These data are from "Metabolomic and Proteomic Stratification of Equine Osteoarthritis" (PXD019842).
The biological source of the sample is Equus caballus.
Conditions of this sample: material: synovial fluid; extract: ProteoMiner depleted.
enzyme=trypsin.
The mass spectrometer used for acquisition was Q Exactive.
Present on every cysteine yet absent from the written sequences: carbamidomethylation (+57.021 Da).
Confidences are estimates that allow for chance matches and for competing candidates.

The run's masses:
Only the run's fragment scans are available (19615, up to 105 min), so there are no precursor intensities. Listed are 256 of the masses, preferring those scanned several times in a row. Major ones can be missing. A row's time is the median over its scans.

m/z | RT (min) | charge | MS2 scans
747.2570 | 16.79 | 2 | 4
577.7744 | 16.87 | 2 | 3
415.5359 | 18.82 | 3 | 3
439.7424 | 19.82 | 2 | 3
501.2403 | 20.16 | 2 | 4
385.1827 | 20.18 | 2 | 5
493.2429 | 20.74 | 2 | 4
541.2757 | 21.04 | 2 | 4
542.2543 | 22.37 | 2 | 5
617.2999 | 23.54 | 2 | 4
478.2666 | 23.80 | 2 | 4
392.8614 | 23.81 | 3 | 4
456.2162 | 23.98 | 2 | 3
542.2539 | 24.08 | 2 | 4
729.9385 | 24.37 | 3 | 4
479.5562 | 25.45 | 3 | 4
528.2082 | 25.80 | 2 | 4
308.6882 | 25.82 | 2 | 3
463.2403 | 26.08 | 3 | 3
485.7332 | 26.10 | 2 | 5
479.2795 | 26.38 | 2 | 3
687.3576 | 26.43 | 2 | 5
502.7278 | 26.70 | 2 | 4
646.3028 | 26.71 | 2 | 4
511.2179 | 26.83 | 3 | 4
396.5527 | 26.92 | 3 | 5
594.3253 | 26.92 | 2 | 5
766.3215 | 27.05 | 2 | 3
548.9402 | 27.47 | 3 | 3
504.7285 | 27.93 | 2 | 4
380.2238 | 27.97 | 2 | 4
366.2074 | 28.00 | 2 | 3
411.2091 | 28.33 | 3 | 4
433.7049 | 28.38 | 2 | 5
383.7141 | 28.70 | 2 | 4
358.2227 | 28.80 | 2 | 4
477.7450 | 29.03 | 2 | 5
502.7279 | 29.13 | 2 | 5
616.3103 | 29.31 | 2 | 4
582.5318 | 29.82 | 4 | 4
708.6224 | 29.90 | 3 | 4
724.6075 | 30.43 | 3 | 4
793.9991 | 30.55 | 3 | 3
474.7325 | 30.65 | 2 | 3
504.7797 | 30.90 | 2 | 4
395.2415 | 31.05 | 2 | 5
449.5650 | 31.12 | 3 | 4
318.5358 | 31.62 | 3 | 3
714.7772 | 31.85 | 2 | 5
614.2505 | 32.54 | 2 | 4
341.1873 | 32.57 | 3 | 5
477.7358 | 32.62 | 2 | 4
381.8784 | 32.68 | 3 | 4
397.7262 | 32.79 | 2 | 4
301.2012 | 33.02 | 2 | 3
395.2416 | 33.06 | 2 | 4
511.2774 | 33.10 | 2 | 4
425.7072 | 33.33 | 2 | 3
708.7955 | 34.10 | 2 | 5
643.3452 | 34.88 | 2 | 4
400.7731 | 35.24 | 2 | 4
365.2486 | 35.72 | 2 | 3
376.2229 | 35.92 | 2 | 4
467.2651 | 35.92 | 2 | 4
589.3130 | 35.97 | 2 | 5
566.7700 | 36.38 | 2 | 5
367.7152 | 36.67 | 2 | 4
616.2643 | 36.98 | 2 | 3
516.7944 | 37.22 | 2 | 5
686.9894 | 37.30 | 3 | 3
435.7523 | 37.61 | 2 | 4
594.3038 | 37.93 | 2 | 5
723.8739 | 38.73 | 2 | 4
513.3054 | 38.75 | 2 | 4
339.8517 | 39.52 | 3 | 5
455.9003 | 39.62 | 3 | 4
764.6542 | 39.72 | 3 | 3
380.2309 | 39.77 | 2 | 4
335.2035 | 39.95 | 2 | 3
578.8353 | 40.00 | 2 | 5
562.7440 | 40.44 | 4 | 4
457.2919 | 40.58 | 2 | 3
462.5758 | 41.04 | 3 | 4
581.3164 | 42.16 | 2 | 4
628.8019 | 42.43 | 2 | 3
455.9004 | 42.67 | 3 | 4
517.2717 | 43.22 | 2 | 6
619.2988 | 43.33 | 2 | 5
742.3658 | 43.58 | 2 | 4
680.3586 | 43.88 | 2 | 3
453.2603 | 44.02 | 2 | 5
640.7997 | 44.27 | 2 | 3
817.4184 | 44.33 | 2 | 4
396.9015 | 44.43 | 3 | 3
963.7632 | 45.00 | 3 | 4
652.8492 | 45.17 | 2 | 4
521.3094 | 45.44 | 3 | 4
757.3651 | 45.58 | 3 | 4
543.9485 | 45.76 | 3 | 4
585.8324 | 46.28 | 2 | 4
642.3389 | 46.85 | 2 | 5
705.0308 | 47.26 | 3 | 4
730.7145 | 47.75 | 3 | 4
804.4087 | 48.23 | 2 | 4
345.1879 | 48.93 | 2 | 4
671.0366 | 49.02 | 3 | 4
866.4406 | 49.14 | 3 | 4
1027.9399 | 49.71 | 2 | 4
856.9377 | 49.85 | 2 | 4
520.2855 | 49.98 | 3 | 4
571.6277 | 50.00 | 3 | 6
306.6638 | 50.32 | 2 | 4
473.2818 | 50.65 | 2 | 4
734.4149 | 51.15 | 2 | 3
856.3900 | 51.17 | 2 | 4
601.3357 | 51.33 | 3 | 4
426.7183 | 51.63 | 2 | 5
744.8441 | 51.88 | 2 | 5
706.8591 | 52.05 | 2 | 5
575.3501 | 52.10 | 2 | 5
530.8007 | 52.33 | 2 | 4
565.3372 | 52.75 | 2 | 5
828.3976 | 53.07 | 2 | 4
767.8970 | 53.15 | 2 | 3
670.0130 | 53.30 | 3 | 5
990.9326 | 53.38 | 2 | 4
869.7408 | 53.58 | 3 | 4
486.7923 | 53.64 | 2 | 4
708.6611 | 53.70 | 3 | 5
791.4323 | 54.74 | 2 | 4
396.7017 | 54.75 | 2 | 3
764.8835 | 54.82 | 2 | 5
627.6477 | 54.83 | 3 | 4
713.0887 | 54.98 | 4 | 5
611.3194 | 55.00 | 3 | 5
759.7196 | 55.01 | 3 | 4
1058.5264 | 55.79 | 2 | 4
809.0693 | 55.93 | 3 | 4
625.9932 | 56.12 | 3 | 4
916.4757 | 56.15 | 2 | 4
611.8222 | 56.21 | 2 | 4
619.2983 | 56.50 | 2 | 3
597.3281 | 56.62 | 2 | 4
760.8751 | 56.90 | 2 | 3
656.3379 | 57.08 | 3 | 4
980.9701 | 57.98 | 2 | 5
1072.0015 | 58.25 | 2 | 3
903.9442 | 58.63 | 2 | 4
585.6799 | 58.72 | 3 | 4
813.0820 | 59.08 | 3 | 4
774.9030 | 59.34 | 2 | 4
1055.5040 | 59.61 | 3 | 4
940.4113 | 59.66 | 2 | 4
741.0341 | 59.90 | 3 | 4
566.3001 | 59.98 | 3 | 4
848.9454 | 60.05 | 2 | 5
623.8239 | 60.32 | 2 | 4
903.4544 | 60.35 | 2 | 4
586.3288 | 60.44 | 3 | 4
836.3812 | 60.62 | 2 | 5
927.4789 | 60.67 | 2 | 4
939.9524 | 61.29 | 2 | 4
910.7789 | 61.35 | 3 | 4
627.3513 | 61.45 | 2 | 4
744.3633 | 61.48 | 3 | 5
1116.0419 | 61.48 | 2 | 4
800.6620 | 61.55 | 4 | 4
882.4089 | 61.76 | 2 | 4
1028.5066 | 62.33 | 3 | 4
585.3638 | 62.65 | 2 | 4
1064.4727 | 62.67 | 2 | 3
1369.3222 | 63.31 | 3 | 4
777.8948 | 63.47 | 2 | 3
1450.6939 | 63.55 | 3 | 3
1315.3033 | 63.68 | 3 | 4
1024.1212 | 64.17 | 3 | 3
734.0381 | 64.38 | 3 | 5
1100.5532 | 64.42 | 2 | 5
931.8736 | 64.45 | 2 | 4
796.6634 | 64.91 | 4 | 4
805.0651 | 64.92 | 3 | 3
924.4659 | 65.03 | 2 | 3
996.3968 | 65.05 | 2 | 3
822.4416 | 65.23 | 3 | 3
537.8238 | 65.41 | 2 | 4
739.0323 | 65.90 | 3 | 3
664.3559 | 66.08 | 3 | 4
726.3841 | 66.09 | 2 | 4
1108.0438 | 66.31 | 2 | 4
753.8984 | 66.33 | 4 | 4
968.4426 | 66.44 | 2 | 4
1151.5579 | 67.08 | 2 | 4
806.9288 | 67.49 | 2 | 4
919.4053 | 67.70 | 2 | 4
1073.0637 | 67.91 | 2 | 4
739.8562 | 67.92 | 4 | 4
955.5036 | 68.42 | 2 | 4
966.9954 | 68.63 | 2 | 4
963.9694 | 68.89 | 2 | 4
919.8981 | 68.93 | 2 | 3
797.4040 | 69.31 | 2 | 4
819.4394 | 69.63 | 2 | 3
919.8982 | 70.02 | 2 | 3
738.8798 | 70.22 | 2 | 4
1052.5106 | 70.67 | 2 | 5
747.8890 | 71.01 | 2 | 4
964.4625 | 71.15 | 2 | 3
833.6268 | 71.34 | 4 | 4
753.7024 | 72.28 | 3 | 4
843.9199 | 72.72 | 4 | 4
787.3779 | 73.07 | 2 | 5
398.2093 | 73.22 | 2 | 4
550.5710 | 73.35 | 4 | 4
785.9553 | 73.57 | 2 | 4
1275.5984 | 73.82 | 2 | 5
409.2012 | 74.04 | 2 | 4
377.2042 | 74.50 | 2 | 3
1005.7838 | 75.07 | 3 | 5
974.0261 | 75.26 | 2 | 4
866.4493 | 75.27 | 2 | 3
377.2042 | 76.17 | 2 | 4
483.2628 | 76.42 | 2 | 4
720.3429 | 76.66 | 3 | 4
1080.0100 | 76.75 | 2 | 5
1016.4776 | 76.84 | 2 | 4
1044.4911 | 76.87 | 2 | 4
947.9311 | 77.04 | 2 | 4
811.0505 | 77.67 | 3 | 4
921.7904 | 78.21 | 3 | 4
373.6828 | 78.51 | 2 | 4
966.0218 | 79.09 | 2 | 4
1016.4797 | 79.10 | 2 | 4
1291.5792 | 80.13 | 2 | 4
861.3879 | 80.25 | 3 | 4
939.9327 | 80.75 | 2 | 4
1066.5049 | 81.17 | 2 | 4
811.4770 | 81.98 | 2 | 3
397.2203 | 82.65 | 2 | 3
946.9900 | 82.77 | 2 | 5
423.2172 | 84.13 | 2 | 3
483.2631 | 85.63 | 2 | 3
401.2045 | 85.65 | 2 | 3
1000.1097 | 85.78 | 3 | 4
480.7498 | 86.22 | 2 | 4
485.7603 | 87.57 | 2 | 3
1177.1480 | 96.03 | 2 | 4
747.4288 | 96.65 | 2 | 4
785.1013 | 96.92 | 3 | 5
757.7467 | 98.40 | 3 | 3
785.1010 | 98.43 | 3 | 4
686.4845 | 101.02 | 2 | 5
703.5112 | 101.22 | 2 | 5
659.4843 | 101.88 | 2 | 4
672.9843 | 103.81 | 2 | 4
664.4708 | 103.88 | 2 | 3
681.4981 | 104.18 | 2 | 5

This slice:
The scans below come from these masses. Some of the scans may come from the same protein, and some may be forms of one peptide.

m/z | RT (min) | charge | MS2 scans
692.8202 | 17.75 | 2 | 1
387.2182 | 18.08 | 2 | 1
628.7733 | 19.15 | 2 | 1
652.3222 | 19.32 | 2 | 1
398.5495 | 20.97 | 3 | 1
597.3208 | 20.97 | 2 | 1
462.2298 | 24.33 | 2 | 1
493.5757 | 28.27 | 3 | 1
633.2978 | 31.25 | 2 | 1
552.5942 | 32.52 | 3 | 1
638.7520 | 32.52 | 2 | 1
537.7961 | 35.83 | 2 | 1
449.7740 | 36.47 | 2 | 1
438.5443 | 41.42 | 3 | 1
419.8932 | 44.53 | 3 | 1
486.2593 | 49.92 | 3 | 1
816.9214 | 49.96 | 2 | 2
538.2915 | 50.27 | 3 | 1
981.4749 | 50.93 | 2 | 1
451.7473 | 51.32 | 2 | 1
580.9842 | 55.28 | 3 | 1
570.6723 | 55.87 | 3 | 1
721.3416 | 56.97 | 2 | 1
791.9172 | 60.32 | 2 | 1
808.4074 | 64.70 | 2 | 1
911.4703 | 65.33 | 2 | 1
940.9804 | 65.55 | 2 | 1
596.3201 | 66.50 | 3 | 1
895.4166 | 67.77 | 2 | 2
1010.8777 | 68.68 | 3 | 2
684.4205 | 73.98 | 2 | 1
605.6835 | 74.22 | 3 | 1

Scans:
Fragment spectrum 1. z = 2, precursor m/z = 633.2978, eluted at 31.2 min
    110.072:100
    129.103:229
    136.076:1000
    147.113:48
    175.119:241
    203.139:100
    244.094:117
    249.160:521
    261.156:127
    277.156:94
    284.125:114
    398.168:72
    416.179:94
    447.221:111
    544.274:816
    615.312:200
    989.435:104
Peak assignments: 136.076 = imm Y | 544.274 = y5 | 249.160 = a2 | 129.103 = y1-H2O | 615.312 = y6 | 261.156 = y2 | 244.094 = internal EN | 284.125 = internal PGE | 447.221 = y4 | 989.435 = y9 | 277.156 = b2 | 398.168 = internal PGEN | 147.113 = y1
Top candidate: IYENMAPGENK, confident

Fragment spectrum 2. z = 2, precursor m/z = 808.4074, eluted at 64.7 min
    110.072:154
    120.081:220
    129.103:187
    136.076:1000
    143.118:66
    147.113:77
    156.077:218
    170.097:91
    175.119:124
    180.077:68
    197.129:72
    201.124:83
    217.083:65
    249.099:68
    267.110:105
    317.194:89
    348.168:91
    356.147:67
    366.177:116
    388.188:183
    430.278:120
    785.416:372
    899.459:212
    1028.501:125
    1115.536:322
Peak assignments: 136.076 = imm Y | 785.416 = y7 | 1115.536 = y10 | 899.459 = y8 | 388.188 = b3 | 1028.501 = y9 | 175.119 = y1 | 430.278 = y4 | 317.194 = y3 | 201.124 = internal LS | 197.129 = a2 | 356.147 = internal PEE | 217.083 = internal SE
Top candidate: [Gln->pyro-Glu]-QIYLSENPEEIAAR, confident

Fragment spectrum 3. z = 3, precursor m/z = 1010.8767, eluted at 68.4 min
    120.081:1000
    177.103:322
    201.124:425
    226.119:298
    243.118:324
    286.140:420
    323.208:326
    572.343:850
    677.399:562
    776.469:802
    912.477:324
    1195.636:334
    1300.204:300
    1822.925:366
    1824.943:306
Peak assignments: 120.081 = imm F | 572.343 = y5 | 201.124 = a2 | 286.140 = b3 | 1822.925 = y19 | 1195.636 = y12 | 226.119 = internal PQ
Top candidate: EVGFPPGVVNIVPGFGPTAGAAISSHPQISK, possible

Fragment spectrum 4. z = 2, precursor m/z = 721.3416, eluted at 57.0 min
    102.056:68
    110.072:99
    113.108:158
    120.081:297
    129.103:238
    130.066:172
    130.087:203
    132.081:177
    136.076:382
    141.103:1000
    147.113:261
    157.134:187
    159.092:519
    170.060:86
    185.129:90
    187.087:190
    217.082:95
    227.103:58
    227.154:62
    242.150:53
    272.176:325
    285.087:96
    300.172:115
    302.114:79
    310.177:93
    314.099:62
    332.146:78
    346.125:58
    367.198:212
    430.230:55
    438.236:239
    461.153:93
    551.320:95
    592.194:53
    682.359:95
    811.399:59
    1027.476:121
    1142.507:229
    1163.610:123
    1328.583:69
Peak assignments: 159.092 = imm W | 136.076 = imm Y | 272.176 = a2 | 147.113 = y1 | 438.236 = y4 | 129.103 = y1-H2O | 1142.507 = y10 | 367.198 = y3 | 130.087 = y1-NH3 | 157.134 = internal LA-CO | 1027.476 = y9 | 300.172 = b2 | 217.082 = internal SE | 551.320 = y5 | 682.359 = y6 | 461.153 = internal DSEE | 310.177 = y2 | 185.129 = internal LA | 302.114 = internal WD | 1328.583 = y11 | 102.056 = imm E | 811.399 = y7 | 346.125 = internal SEE | 242.150 = internal LAG
Top candidate: IWDSEEMLAGYK, confident

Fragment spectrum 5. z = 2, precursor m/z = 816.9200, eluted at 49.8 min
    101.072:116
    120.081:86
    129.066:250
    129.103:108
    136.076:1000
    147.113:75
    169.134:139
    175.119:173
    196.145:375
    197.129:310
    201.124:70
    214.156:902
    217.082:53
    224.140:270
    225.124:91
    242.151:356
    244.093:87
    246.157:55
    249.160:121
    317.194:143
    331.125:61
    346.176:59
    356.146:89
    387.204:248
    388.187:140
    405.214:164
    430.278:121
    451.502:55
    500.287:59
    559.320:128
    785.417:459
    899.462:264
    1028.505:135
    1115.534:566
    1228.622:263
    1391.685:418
Compared with scan 2, this peptide measures about 17.03 Da heavier. Shared peaks include scan 2's y1, y3, y4, y7, y8, y9 and y10. Shifted by that mass: that scan's b3 to 405.214.
Peak assignments: 136.076 = imm Y | 214.156 = a2 | 1115.534 = y10 | 785.417 = y7 | 1391.685 = y12 | 242.151 = b2 | 224.140 = b2-H2O | 899.462 = y8 | 1228.622 = y11 | 387.204 = b3-H2O | 175.119 = y1 | 405.214 = b3 | 317.194 = y3 | 388.187 = b3-NH3 | 1028.505 = y9 | 559.320 = y5 | 430.278 = y4 | 101.072 = a1 | 225.124 = b2-NH3 | 356.146 = internal PEE | 244.093 = internal EN | 201.124 = internal LS | 331.125 = internal SEN | 500.287 = b4-H2O | 246.157 = y2 | 217.082 = internal SE
Top candidate: QIYLSENPEEIAAR, confident

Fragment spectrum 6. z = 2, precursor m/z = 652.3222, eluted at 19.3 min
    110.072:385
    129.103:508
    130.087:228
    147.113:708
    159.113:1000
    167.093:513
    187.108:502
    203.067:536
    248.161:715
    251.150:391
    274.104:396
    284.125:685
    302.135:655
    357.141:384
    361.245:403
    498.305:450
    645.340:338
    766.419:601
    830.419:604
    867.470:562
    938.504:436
Peak assignments: 159.113 = a2 | 248.161 = y2 | 147.113 = y1 | 284.125 = b3-H2O | 302.135 = b3 | 830.419 = y7 | 766.419 = y7-CH4SO | 867.470 = y8-CH4SO | 203.067 = internal SD | 129.103 = y1-H2O | 187.108 = b2 | 498.305 = y4 | 938.504 = y9-CH4SO | 361.245 = y3 | 274.104 = internal SDA | 251.150 = internal HL | 110.072 = imm H | 645.340 = y5 | 130.087 = y1-NH3
Top candidate: VSDATGQM[Oxidation]HLTK, confident

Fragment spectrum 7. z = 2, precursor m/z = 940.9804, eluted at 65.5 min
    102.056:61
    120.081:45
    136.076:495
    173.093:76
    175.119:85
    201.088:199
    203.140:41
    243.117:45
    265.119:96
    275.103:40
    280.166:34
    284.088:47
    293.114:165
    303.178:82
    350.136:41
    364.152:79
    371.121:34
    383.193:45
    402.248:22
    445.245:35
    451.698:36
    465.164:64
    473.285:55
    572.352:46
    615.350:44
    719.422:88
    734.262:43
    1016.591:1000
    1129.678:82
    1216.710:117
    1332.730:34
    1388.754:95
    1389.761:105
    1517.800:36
Peak assignments: 1016.591 = y10 | 136.076 = imm Y | 201.088 = b2 | 293.114 = internal EY | 1216.710 = y12 | 1389.761 = y14 M+1 | 265.119 = internal EY-CO | 1388.754 = y14 | 719.422 = y7 | 175.119 = y1 | 303.178 = y3 | 1129.678 = y11 | 364.152 = b3 | 173.093 = a2 | 465.164 = internal YEGD | 102.056 = imm E | 473.285 = y5 | 572.352 = y6 | 120.081 = imm F | 615.350 = internal PTVFVA | 734.262 = b7-H2O | 350.136 = internal YEG | 275.103 = internal EY-H2O | 1517.800 = y15 | 445.245 = internal PTVF | 402.248 = y4
Top candidate: AEYEGDSIPTVFVAVAGR, confident

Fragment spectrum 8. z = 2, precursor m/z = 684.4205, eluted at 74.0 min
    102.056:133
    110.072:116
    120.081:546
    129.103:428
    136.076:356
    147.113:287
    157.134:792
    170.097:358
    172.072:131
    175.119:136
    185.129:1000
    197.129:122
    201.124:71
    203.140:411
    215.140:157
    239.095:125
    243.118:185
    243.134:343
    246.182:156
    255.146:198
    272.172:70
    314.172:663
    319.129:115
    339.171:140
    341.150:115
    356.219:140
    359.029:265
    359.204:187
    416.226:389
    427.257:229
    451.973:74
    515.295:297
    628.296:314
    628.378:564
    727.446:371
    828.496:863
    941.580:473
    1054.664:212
Peak assignments: 185.129 = b2 | 828.496 = y8 | 157.134 = a2 | 314.172 = b3 | 628.378 = y6 | 941.580 = y9 | 416.226 = y4 | 727.446 = y7 | 243.134 = internal LE | 515.295 = y5 | 427.257 = b4 | 1054.664 = y10 | 255.146 = y2-NH3 | 359.204 = y3 | 215.140 = internal LT | 356.219 = internal LEL | 175.119 = y1 | 102.056 = imm E | 197.129 = internal LT-H2O | 201.124 = internal TV | 272.172 = y2
Top candidate: ALELLTVLVGSPR, confident

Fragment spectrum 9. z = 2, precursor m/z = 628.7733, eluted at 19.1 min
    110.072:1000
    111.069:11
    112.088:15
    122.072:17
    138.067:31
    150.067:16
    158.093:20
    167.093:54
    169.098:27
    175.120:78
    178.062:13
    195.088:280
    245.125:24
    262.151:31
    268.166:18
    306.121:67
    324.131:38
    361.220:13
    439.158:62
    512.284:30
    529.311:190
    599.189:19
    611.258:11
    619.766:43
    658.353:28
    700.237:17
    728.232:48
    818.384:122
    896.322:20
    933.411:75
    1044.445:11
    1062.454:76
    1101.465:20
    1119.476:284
Peak assignments: 110.072 = imm H | 1119.476 = y10 | 195.088 = b2 | 529.311 = y5 | 818.384 = y7 | 175.120 = y1 | 1062.454 = y9 | 933.411 = y8 | 306.121 = b3-H2O | 439.158 = b4 | 167.093 = a2 | 728.232 = b6 | 619.766 = p-H2O++ | 324.131 = b3 | 262.151 = y2 | 512.284 = y5-NH3 | 658.353 = y6 | 169.098 = internal PA | 245.125 = y2-NH3 | 1101.465 = y10-H2O | 896.322 = b8 | 158.093 = y1-NH3 | 599.189 = b5 | 268.166 = internal PAV | 700.237 = a6 | 112.088 = imm R-NH3 | 361.220 = y3 | 1044.445 = y9-H2O
Top candidate: HGEDCEPAVSR, confident

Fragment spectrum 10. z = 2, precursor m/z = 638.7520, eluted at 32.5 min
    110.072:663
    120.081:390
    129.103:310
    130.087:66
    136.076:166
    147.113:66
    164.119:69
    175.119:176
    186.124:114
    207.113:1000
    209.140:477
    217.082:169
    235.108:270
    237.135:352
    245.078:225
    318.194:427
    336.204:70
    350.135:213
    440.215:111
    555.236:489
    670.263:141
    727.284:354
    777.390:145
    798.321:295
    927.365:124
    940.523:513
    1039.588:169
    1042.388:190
Peak assignments: 207.113 = a2 | 555.236 = y4 | 120.081 = imm F | 727.284 = y6 | 798.321 = y7 | 235.108 = b2 | 245.078 = internal DE | 350.135 = b3 | 1042.388 = y9 | 175.119 = y1 | 217.082 = internal DE-CO | 136.076 = imm Y | 670.263 = y5 | 927.365 = y8
Top candidate: SFDEAGN[Deamidated]GYCR, confident

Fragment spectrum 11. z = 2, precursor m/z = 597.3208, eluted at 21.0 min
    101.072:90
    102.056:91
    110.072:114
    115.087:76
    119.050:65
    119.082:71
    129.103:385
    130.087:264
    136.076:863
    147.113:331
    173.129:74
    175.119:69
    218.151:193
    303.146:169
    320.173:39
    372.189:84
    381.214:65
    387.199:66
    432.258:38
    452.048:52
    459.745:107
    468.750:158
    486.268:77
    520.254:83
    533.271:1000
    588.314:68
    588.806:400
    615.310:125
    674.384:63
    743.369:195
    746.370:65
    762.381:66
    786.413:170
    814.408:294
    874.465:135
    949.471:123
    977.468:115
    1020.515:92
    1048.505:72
Peak assignments: 136.076 = imm Y | 588.806 = p-NH3++ | 129.103 = y1-H2O | 147.113 = y1 | 130.087 = y1-NH3 | 303.146 = b2-NH3 | 874.465 = y7 | 459.745 = b7++ | 102.056 = imm E | 520.254 = b4 | 588.314 = p-H2O++ | 762.381 = b6 | 674.384 = y5 | 320.173 = b2 | 432.258 = y3
Top candidate: YRAELEREK, confident

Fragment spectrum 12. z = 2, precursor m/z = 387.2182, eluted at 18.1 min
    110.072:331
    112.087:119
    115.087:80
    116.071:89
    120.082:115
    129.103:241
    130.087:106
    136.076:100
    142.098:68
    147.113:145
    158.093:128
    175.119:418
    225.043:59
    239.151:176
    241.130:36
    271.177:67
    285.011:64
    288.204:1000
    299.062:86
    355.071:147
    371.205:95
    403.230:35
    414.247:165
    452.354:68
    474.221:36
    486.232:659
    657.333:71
Peak assignments: 288.204 = y2 | 486.232 = b5 | 175.119 = y1 | 158.093 = y1-NH3 | 112.087 = imm R-NH3 | 371.205 = b4 | 271.177 = y2-NH3 | 403.230 = y3
Top candidate: KNAGDLR, probable

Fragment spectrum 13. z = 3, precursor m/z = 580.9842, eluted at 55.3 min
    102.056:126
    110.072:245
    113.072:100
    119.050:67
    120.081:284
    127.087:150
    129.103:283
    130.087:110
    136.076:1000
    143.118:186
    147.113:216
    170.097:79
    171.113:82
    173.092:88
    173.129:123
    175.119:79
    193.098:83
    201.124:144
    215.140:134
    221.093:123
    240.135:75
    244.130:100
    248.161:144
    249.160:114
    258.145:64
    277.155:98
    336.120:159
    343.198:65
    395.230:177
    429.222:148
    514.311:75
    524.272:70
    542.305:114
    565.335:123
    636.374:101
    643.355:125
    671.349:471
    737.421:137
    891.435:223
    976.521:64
Peak assignments: 136.076 = imm Y | 671.349 = b6 | 120.081 = imm F | 129.103 = y1-H2O | 891.435 = b8 | 147.113 = y1 | 143.118 = internal GL-CO | 395.230 = y3 | 429.222 = b4 | 201.124 = internal SL | 248.161 = y2 | 737.421 = y7 | 215.140 = internal LT | 102.056 = imm E | 643.355 = a6 | 173.129 = internal SL-CO | 221.093 = internal YG | 565.335 = y5 | 542.305 = b5 | 130.087 = y1-NH3 | 636.374 = y6 | 244.130 = internal TAA | 173.092 = internal TA | 193.098 = internal YG-CO | 171.113 = internal GL | 514.311 = a5 | 343.198 = internal GLTA
Top candidate: RANSLEYGLTAAVFTK, confident

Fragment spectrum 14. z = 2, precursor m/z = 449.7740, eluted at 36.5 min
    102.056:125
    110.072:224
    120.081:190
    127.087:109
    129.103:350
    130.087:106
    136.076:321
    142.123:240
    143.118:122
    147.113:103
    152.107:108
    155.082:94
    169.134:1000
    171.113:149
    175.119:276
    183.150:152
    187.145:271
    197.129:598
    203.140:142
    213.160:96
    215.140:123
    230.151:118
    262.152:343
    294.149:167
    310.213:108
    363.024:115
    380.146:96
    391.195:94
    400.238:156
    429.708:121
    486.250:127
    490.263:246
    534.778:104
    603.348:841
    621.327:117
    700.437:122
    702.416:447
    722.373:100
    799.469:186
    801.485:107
Peak assignments: 169.134 = a2 | 603.348 = y5 | 197.129 = b2 | 702.416 = y6 | 262.152 = y2 | 175.119 = y1 | 490.263 = y4 | 799.469 = y7 | 400.238 = y7++ | 102.056 = imm E | 310.213 = internal PVL | 213.160 = internal VL | 391.195 = y3
Top candidate: VPVLVESR, confident

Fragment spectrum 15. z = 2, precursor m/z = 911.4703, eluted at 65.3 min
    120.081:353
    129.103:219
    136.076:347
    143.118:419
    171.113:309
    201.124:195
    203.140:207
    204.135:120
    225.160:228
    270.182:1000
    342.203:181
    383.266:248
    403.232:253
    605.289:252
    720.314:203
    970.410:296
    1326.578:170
Peak assignments: 270.182 = b3 | 143.118 = a2 | 136.076 = imm Y | 171.113 = b2 | 970.410 = y9 | 403.232 = y4 | 605.289 = y6 | 383.266 = b4 | 129.103 = y1-H2O | 720.314 = y7 | 342.203 = internal LLD | 1326.578 = y12 | 204.135 = y2
Top candidate: GLVLLDLQSYDSDAQGK, confident

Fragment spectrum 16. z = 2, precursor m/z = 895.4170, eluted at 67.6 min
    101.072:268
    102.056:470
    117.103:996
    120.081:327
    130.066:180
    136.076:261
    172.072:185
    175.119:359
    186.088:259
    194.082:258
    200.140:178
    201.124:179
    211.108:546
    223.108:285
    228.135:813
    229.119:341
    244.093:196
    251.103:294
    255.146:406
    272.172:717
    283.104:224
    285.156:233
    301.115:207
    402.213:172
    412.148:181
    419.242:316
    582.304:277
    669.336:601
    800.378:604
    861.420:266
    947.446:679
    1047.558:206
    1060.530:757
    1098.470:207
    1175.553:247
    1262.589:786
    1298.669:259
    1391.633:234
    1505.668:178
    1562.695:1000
Peak assignments: 1562.695 = y13 | 228.135 = b2 | 1262.589 = y10 | 1060.530 = y8 | 272.172 = y2 | 947.446 = y7 | 800.378 = y6 | 669.336 = y5 | 211.108 = b2-NH3 | 102.056 = imm E | 255.146 = y2-NH3 | 175.119 = y1 | 229.119 = internal DL | 120.081 = imm F | 419.242 = y3 | 251.103 = internal SY | 223.108 = internal SY-CO | 582.304 = y4 | 101.072 = imm Q | 136.076 = imm Y | 186.088 = internal QG | 1175.553 = y9 | 1391.633 = y11 | 285.156 = b3 | 283.104 = internal GNE-H2O | 301.115 = internal GNE | 244.093 = internal NE | 172.072 = internal GN | 201.124 = internal DL-CO | 1505.668 = y12 | 200.140 = a2 | 402.213 = y3-NH3
Top candidate: VQGNESDLFMSYFPR, confident

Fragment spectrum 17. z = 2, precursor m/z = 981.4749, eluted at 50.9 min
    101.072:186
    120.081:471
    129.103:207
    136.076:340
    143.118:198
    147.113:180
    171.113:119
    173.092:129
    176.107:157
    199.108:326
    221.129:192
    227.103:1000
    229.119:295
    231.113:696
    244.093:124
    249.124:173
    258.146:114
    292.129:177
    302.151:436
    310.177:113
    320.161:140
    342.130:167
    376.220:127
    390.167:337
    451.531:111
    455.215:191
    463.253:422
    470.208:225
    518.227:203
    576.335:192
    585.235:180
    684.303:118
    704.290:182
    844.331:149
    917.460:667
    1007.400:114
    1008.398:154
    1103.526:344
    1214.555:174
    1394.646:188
Peak assignments: 917.460 = y8 | 463.253 = y4 | 1103.526 = y10 | 136.076 = imm Y | 390.167 = internal PEY | 229.119 = b2 | 129.103 = y1-H2O | 518.227 = internal PEYQ | 576.335 = y5 | 455.215 = internal DLPE | 1394.646 = y12 | 101.072 = imm Q | 704.290 = internal PEYQGE | 147.113 = y1 | 1214.555 = y11-NH3 | 342.130 = internal EPD | 376.220 = y3 | 258.146 = y2-NH3
Top candidate: IDLPEYQGEPDEISTQK, confident
Likely interfering peptide: FTAVEDQYYCVDCYK (2+), giving 249.124 = b2 | 310.177 = y2 | 320.161 = b3 | 470.208 = y3 | 585.235 = y4 | 684.303 = y5 | 844.331 = y6 | 1007.400 = y7

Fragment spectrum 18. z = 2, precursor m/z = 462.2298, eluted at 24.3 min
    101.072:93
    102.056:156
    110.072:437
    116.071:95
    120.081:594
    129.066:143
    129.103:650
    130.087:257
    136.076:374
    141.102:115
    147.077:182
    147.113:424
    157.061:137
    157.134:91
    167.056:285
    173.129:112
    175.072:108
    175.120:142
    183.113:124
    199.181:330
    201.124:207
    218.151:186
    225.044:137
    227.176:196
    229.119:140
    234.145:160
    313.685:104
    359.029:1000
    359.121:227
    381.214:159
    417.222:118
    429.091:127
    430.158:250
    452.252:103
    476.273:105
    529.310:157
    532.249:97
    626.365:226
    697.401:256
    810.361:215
Peak assignments: 129.103 = y1-H2O | 147.113 = y1 | 136.076 = imm Y | 130.087 = y1-NH3 | 430.158 = internal DENA | 359.121 = internal DEN | 810.361 = y7 | 201.124 = a2 | 218.151 = y2 | 381.214 = y3 | 102.056 = imm E | 229.119 = b2 | 452.252 = y4
Top candidate: IDENAYAK, confident

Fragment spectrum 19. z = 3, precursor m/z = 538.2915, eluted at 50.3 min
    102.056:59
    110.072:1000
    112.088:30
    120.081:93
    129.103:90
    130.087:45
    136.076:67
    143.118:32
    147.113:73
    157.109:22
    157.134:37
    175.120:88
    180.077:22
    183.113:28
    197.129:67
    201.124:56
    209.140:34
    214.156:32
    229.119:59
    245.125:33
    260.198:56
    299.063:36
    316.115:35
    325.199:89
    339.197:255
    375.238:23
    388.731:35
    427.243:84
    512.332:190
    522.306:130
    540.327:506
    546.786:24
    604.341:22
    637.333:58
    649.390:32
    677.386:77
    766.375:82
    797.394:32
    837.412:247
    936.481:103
Peak assignments: 110.072 = imm H | 540.327 = b5 | 339.197 = b6++ | 837.412 = y7 | 512.332 = a5 | 522.306 = y4 | 936.481 = y8 | 120.081 = imm F | 175.120 = y1 | 427.243 = b4 | 766.375 = y6 | 677.386 = b6 | 102.056 = imm E | 637.333 = y5 | 201.124 = internal IS | 388.731 = b7++ | 316.115 = internal AED | 245.125 = y2-NH3 | 649.390 = a6 | 112.088 = imm R-NH3 | 183.113 = internal IS-H2O | 375.238 = y3 | 157.109 = y1-H2O
Top candidate: RQAALHVAEDFISR, confident

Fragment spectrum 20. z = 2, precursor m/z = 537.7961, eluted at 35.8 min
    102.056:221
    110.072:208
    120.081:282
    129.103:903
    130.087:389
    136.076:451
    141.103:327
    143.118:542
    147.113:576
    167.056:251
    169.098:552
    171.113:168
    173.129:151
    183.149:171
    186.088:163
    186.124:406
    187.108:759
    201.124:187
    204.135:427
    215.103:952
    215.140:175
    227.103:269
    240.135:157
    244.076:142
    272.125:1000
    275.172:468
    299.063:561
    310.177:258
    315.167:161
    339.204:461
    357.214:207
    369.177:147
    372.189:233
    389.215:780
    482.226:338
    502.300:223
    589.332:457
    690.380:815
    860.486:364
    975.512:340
Peak assignments: 272.125 = b3 | 215.103 = b2 | 129.103 = y1-H2O | 690.380 = y7 | 389.215 = y4 | 187.108 = a2 | 147.113 = y1 | 143.118 = internal GL-CO | 275.172 = y3 | 589.332 = y6 | 204.135 = y2 | 186.124 = y2-H2O | 130.087 = y1-NH3 | 860.486 = y9 | 975.512 = y10 | 372.189 = y4-NH3 | 502.300 = y5 | 201.124 = internal SI | 215.140 = internal LT | 171.113 = internal GL | 186.088 = internal NA | 315.167 = internal SIN | 173.129 = internal SI-CO
Top candidate: VDGLTSINAGK, confident

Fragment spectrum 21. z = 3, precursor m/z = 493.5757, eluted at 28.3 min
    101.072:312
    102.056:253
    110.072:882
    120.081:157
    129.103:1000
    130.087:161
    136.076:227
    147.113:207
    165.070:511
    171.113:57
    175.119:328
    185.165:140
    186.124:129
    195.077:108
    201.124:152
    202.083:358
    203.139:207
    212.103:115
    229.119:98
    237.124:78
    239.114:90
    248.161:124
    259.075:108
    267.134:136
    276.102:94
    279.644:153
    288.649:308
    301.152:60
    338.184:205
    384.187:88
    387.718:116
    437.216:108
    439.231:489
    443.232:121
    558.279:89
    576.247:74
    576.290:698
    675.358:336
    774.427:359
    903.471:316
Peak assignments: 110.072 = imm H | 576.290 = y4 | 439.231 = y3 | 774.427 = y6 | 202.083 = internal SN | 675.358 = y5 | 175.119 = y1 | 903.471 = y7 | 101.072 = imm Q | 288.649 = y4++ | 102.056 = imm E | 136.076 = imm Y | 338.184 = y2 | 279.644 = y4-H2O++ | 201.124 = internal VE-CO | 443.232 = y7-H2O++ | 387.718 = y6++ | 212.103 = b2-CH4SO | 259.075 = b2-NH3 | 229.119 = internal VE | 276.102 = b2 | 239.114 = internal HT | 558.279 = y4-H2O | 576.247 = b5 | 301.152 = internal SNV
Top candidate: M[Oxidation]QSNVEVVHTYR, confident

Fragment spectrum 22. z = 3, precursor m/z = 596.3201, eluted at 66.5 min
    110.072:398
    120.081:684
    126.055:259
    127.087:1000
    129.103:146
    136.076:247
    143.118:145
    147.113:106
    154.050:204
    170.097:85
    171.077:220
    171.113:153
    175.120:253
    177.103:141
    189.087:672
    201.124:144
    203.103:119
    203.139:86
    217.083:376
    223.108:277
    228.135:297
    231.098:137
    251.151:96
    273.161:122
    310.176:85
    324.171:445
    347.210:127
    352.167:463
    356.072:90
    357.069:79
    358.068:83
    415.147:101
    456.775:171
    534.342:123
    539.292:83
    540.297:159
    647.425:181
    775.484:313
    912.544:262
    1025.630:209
Peak assignments: 120.081 = imm F | 189.087 = a2 | 110.072 = imm H | 217.083 = b2 | 775.484 = y6 | 912.544 = y7 | 175.120 = y1 | 1025.630 = y8 | 647.425 = y5 | 456.775 = y7++ | 534.342 = y4
Top candidate: SETEDSILHQLFIVR, confident

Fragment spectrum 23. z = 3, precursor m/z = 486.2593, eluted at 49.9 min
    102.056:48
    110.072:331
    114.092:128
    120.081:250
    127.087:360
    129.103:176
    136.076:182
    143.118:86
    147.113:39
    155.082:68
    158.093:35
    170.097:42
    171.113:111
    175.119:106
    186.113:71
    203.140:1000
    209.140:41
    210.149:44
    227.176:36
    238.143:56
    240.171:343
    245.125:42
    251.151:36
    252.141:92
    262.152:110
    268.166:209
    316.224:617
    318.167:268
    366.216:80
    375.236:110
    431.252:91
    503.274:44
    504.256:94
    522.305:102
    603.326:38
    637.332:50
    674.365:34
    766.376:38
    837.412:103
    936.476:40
Relative to scan 19, this peptide measures about 156.10 Da lighter. Recurring here: scan 19's y1, y3, y4, y5, y6, y7 and y8.
Peak assignments: 110.072 = imm H | 120.081 = imm F | 262.152 = y2 | 375.236 = y3 | 175.119 = y1 | 837.412 = y7 | 522.305 = y4 | 504.256 = b5-NH3 | 252.141 = b5-H2O++ | 366.216 = b4-H2O | 637.332 = y5 | 102.056 = imm E | 503.274 = b5-H2O | 245.125 = y2-NH3 | 936.476 = y8 | 603.326 = b6-NH3 | 766.376 = y6 | 158.093 = y1-NH3 | 674.365 = b7-NH3
Top candidate: QAALHVAEDFISR, confident

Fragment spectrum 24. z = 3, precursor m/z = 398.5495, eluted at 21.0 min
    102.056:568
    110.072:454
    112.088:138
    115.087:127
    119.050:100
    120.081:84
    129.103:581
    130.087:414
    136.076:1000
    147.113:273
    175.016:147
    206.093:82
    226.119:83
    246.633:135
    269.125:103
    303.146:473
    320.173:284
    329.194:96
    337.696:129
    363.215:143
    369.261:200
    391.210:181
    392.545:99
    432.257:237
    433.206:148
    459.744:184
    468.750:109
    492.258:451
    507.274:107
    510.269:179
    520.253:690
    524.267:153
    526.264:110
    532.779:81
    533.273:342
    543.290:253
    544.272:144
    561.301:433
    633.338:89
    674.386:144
Same neutral mass as scan 11, at another charge and at about the same time. Recurring here: that scan's b2, b4, b7++, y1, y3 and y5.
Peak assignments: 136.076 = imm Y | 520.253 = b4 | 129.103 = y1-H2O | 102.056 = imm E | 303.146 = b2-NH3 | 492.258 = a4 | 561.301 = y4 | 130.087 = y1-NH3 | 320.173 = b2 | 147.113 = y1 | 543.290 = y4-H2O | 432.257 = y3 | 459.744 = b7++ | 391.210 = b3 | 524.267 = b8++ | 674.386 = y5 | 544.272 = y4-NH3 | 363.215 = a3 | 112.088 = imm R-NH3 | 337.696 = y5++ | 507.274 = y8-NH3++ | 392.545 = p-H2O+++ | 633.338 = b5
Top candidate: YRAELEREK, confident

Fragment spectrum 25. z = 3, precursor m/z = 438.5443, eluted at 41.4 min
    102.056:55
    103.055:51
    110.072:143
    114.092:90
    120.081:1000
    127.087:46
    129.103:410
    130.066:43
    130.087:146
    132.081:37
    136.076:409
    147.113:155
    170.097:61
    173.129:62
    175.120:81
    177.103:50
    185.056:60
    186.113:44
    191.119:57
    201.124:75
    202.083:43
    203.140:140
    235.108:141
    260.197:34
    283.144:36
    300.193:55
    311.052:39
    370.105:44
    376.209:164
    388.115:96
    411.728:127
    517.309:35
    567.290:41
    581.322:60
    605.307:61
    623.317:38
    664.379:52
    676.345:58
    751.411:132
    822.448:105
Peak assignments: 120.081 = imm F | 129.103 = y1-H2O | 376.209 = y6++ | 147.113 = y1 | 130.087 = y1-NH3 | 235.108 = internal SF | 751.411 = y6 | 411.728 = y7++ | 822.448 = y7 | 664.379 = y5 | 202.083 = a2 | 517.309 = y4
Top candidate: NDDFASFRVDK, confident

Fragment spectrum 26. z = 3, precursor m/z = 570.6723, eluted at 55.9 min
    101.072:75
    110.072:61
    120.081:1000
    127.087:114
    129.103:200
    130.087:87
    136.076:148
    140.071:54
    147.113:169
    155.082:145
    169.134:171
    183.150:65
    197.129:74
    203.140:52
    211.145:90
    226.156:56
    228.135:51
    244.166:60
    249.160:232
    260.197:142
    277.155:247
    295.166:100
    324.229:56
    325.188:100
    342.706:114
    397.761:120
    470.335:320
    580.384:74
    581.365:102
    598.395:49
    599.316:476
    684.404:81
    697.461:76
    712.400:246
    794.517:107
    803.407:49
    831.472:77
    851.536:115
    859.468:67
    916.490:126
Peak assignments: 120.081 = imm F | 599.316 = b5 | 470.335 = y4 | 712.400 = b6 | 129.103 = y1-H2O | 169.134 = internal PV-CO | 147.113 = y1 | 155.082 = internal GP | 260.197 = y2 | 916.490 = b8 | 397.761 = y7++ | 851.536 = y8 | 127.087 = internal GP-CO | 794.517 = y7 | 581.365 = y5-NH3 | 325.188 = internal PVQ | 211.145 = internal PI | 130.087 = y1-NH3 | 684.404 = a6 | 831.472 = a7 | 697.461 = y6 | 101.072 = imm Q | 197.129 = internal PV | 859.468 = b7 | 183.150 = internal PI-CO | 324.229 = internal PIL | 228.135 = internal VQ | 598.395 = y5
Top candidate: IAREEIFGPVQPILK, confident

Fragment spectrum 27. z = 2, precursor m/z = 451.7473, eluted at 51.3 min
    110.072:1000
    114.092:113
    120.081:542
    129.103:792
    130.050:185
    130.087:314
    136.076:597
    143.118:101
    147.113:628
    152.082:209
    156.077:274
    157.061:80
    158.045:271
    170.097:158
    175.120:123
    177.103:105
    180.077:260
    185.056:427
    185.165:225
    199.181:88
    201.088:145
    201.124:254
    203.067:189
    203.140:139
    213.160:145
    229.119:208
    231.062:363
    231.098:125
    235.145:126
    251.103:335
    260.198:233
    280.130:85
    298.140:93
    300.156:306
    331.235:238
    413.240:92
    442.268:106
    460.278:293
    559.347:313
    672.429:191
Peak assignments: 129.103 = y1-H2O | 147.113 = y1 | 130.087 = y1-NH3 | 559.347 = y5 | 460.278 = y4 | 201.124 = a2 | 331.235 = y3 | 229.119 = b2 | 442.268 = y4-H2O | 413.240 = internal VEIA
Top candidate: EVDVEIAK, likely; alternatively EALEELAK, unlikely
More than one peptide fits the precursor and some of the fragments.

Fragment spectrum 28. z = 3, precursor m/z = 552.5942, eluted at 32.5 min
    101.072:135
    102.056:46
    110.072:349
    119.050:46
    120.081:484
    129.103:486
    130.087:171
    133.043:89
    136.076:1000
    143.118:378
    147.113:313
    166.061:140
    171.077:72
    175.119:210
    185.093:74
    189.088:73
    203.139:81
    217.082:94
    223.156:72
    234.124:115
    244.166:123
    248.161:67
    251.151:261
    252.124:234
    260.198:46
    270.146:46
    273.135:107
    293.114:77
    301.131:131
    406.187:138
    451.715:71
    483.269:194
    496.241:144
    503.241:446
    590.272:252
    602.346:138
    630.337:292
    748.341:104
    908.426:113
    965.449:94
Peak assignments: 136.076 = imm Y | 120.081 = imm F | 503.241 = y4 | 630.337 = b5 | 590.272 = y5 | 252.124 = y4++ | 175.119 = y1 | 483.269 = b4 | 602.346 = a5 | 406.187 = y3 | 101.072 = imm Q | 908.426 = b7 | 748.341 = y7 | 965.449 = b8 | 133.043 = imm C(cam) | 185.093 = internal SP | 189.088 = internal TS | 171.077 = internal TS-H2O
Top candidate: RPQTFYDGTSPCAR, confident

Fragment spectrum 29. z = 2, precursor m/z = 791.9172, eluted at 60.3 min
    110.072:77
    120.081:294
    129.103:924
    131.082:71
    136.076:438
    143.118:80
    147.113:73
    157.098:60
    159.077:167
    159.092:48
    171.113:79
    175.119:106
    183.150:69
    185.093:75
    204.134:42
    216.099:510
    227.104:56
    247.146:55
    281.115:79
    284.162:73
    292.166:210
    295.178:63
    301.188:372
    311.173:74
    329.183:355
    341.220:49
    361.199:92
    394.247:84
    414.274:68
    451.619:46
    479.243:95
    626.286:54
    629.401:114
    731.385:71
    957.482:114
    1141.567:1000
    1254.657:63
Peak assignments: 1141.567 = y9 | 216.099 = b3 | 301.188 = a4 | 329.183 = b4 | 159.077 = b2 | 957.482 = y7 | 175.119 = y1 | 479.243 = y7++ | 361.199 = y2 | 143.118 = internal GL-CO | 171.113 = internal GL | 185.093 = internal PS | 311.173 = b4-H2O | 131.082 = a2 | 731.385 = y5 | 1254.657 = y10 | 157.098 = internal PS-CO | 227.104 = internal PE | 159.092 = imm W
Top candidate: SAGLIPSPELQEWR, confident

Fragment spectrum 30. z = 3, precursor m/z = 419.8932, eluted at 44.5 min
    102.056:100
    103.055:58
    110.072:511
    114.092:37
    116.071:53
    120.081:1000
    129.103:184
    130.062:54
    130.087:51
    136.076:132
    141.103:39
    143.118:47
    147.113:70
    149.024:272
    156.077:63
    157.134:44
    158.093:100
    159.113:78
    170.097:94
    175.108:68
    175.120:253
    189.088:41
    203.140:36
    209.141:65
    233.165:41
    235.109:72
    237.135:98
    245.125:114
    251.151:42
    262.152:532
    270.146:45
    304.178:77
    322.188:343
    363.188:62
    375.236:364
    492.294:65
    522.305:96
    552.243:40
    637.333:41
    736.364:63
Against scan 23, this peptide measures about 199.10 Da lighter. Shared peaks include scan 23's y1, y2, y3, y4 and y5.
Peak assignments: 120.081 = imm F | 262.152 = y2 | 110.072 = imm H | 375.236 = y3 | 322.188 = b3 | 175.120 = y1 | 245.125 = y2-NH3 | 102.056 = imm E | 158.093 = y1-NH3 | 237.135 = internal HV | 522.305 = y4 | 304.178 = b3-H2O | 209.141 = internal HV-CO | 492.294 = b5 | 736.364 = b7 | 157.134 = a2 | 251.151 = internal LH | 637.333 = y5
Top candidate: ALHVAEDFISR, confident

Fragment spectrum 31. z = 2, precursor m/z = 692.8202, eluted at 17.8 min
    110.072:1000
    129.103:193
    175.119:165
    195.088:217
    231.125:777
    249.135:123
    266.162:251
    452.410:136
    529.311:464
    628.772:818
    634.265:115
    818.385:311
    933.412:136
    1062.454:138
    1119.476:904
Compared with scan 9, this peptide measures about 128.09 Da heavier. The peaks in common include scan 9's y1, y5, y7, y8, y9 and y10.
Peak assignments: 110.072 = imm H | 1119.476 = y10 | 628.772 = y11++ | 529.311 = y5 | 818.385 = y7 | 266.162 = b2 | 195.088 = internal HG | 175.119 = y1 | 1062.454 = y9 | 933.412 = y8 | 249.135 = b2-NH3
Top candidate: KHGEDCEPAVSR, confident

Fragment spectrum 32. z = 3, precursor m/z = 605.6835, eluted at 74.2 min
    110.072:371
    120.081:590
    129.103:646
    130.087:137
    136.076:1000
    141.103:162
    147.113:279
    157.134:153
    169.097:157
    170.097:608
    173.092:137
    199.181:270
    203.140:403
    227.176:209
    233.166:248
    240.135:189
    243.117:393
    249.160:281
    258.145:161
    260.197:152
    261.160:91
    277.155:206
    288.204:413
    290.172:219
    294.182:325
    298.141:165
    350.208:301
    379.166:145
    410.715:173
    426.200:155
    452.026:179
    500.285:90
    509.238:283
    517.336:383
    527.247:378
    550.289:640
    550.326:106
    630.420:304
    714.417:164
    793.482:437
Peak assignments: 136.076 = imm Y | 129.103 = y1-H2O | 793.482 = y7 | 517.336 = y5 | 527.247 = b5 | 630.420 = y6 | 509.238 = b5-H2O | 147.113 = y1 | 240.135 = internal LGS-H2O | 298.141 = b3 | 141.103 = a2 | 258.145 = internal LGS | 169.097 = b2 | 426.200 = b4 | 260.197 = y2 | 130.087 = y1-NH3
Top candidate: PAEQTPLTALYLGSLIK, confident

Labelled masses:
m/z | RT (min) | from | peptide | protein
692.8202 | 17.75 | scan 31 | KHGEDCEPAVSR | hrg
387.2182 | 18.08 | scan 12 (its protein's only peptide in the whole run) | KNAGDLR | EKC/KEOPS complex subunit TPRKB (A0A9L0TC47) (rests on one peptide)
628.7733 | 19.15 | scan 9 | HGEDCEPAVSR | hrg
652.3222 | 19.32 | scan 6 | VSDATGQM[Oxidation]HLTK | CAPG
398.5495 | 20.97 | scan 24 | YRAELEREK | AIG1-type G domain-containing protein (A0A3Q2L588)
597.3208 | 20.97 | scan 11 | YRAELEREK | AIG1-type G domain-containing protein (A0A3Q2L588)
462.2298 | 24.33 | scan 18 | IDENAYAK | PSMD2
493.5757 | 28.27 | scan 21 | M[Oxidation]QSNVEVVHTYR | NDRG1
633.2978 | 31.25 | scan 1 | IYENMAPGENK | PSMD2
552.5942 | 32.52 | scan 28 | RPQTFYDGTSPCAR | a variant or close relative of S-methyl-5'-thioadenosine phosphorylase (A0A3Q2KL85)
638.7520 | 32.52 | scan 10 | SFDEAGN[Deamidated]GYCR | FASN
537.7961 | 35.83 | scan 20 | VDGLTSINAGK | MTHFD1
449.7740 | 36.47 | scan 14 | VPVLVESR | QSOX1
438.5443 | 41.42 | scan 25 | NDDFASFRVDK | hrg
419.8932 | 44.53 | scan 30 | ALHVAEDFISR | CAPG
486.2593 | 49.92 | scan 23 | QAALHVAEDFISR | CAPG
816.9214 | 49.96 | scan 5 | QIYLSENPEEIAAR | APPL1
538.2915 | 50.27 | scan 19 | RQAALHVAEDFISR | CAPG
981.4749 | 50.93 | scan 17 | IDLPEYQGEPDEISTQK | ITPA
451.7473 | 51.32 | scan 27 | EVDVEIAK (uncertain) | SKP1, if the peptide is right
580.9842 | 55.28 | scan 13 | RANSLEYGLTAAVFTK | ALDH1A3
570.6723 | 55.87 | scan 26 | IAREEIFGPVQPILK | ALDH1A3
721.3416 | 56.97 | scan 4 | IWDSEEMLAGYK | NARS1
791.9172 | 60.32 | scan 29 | SAGLIPSPELQEWR | MPP1
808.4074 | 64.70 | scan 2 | [Gln->pyro-Glu]-QIYLSENPEEIAAR | APPL1
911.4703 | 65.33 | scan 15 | GLVLLDLQSYDSDAQGK | SMS
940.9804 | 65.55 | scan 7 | AEYEGDSIPTVFVAVAGR | PAICS
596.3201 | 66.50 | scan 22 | SETEDSILHQLFIVR | APPL1
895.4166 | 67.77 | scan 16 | VQGNESDLFMSYFPR | CAPG
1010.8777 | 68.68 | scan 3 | EVGFPPGVVNIVPGFGPTAGAAISSHPQISK (uncertain) | ALDH1A3, if the peptide is right
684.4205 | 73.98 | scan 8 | ALELLTVLVGSPR | GALK1
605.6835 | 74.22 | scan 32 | PAEQTPLTALYLGSLIK | ALDH1A3

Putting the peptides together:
- Scans 1 and 18: 2 peptides of 26S proteasome non-ATPase regulatory subunit 2 (PSMD2, F6UQI3). These scans cover residues 109-119 and 221-228 of its 904 residues.
- Scans 2, 5 and 22: 2 peptides of DCC-interacting protein 13-alpha (APPL1, F6PPE5). These scans cover residues 376-389 and 512-526 of its 730 residues.
- Scans 6, 16, 19, 23 and 30: 5 peptides of Macrophage-capping protein (CAPG, A0A3Q2H7R9). These scans cover residues 203-217, 360-371 and 412-425 of its 454 residues.
- Scans 9, 25 and 31: 3 peptides of Histidine-rich glycoprotein (hrg, A0A915VF08). These scans cover residues 87-98 and 172-182 of its 509 residues.
- Scans 13, 26 and 32: 3 peptides of Retinaldehyde dehydrogenase 3 (ALDH1A3, A0A9L0SS01). These scans cover residues 278-294, 480-494 and 504-519 of its 585 residues. Scan 3 may belong here too.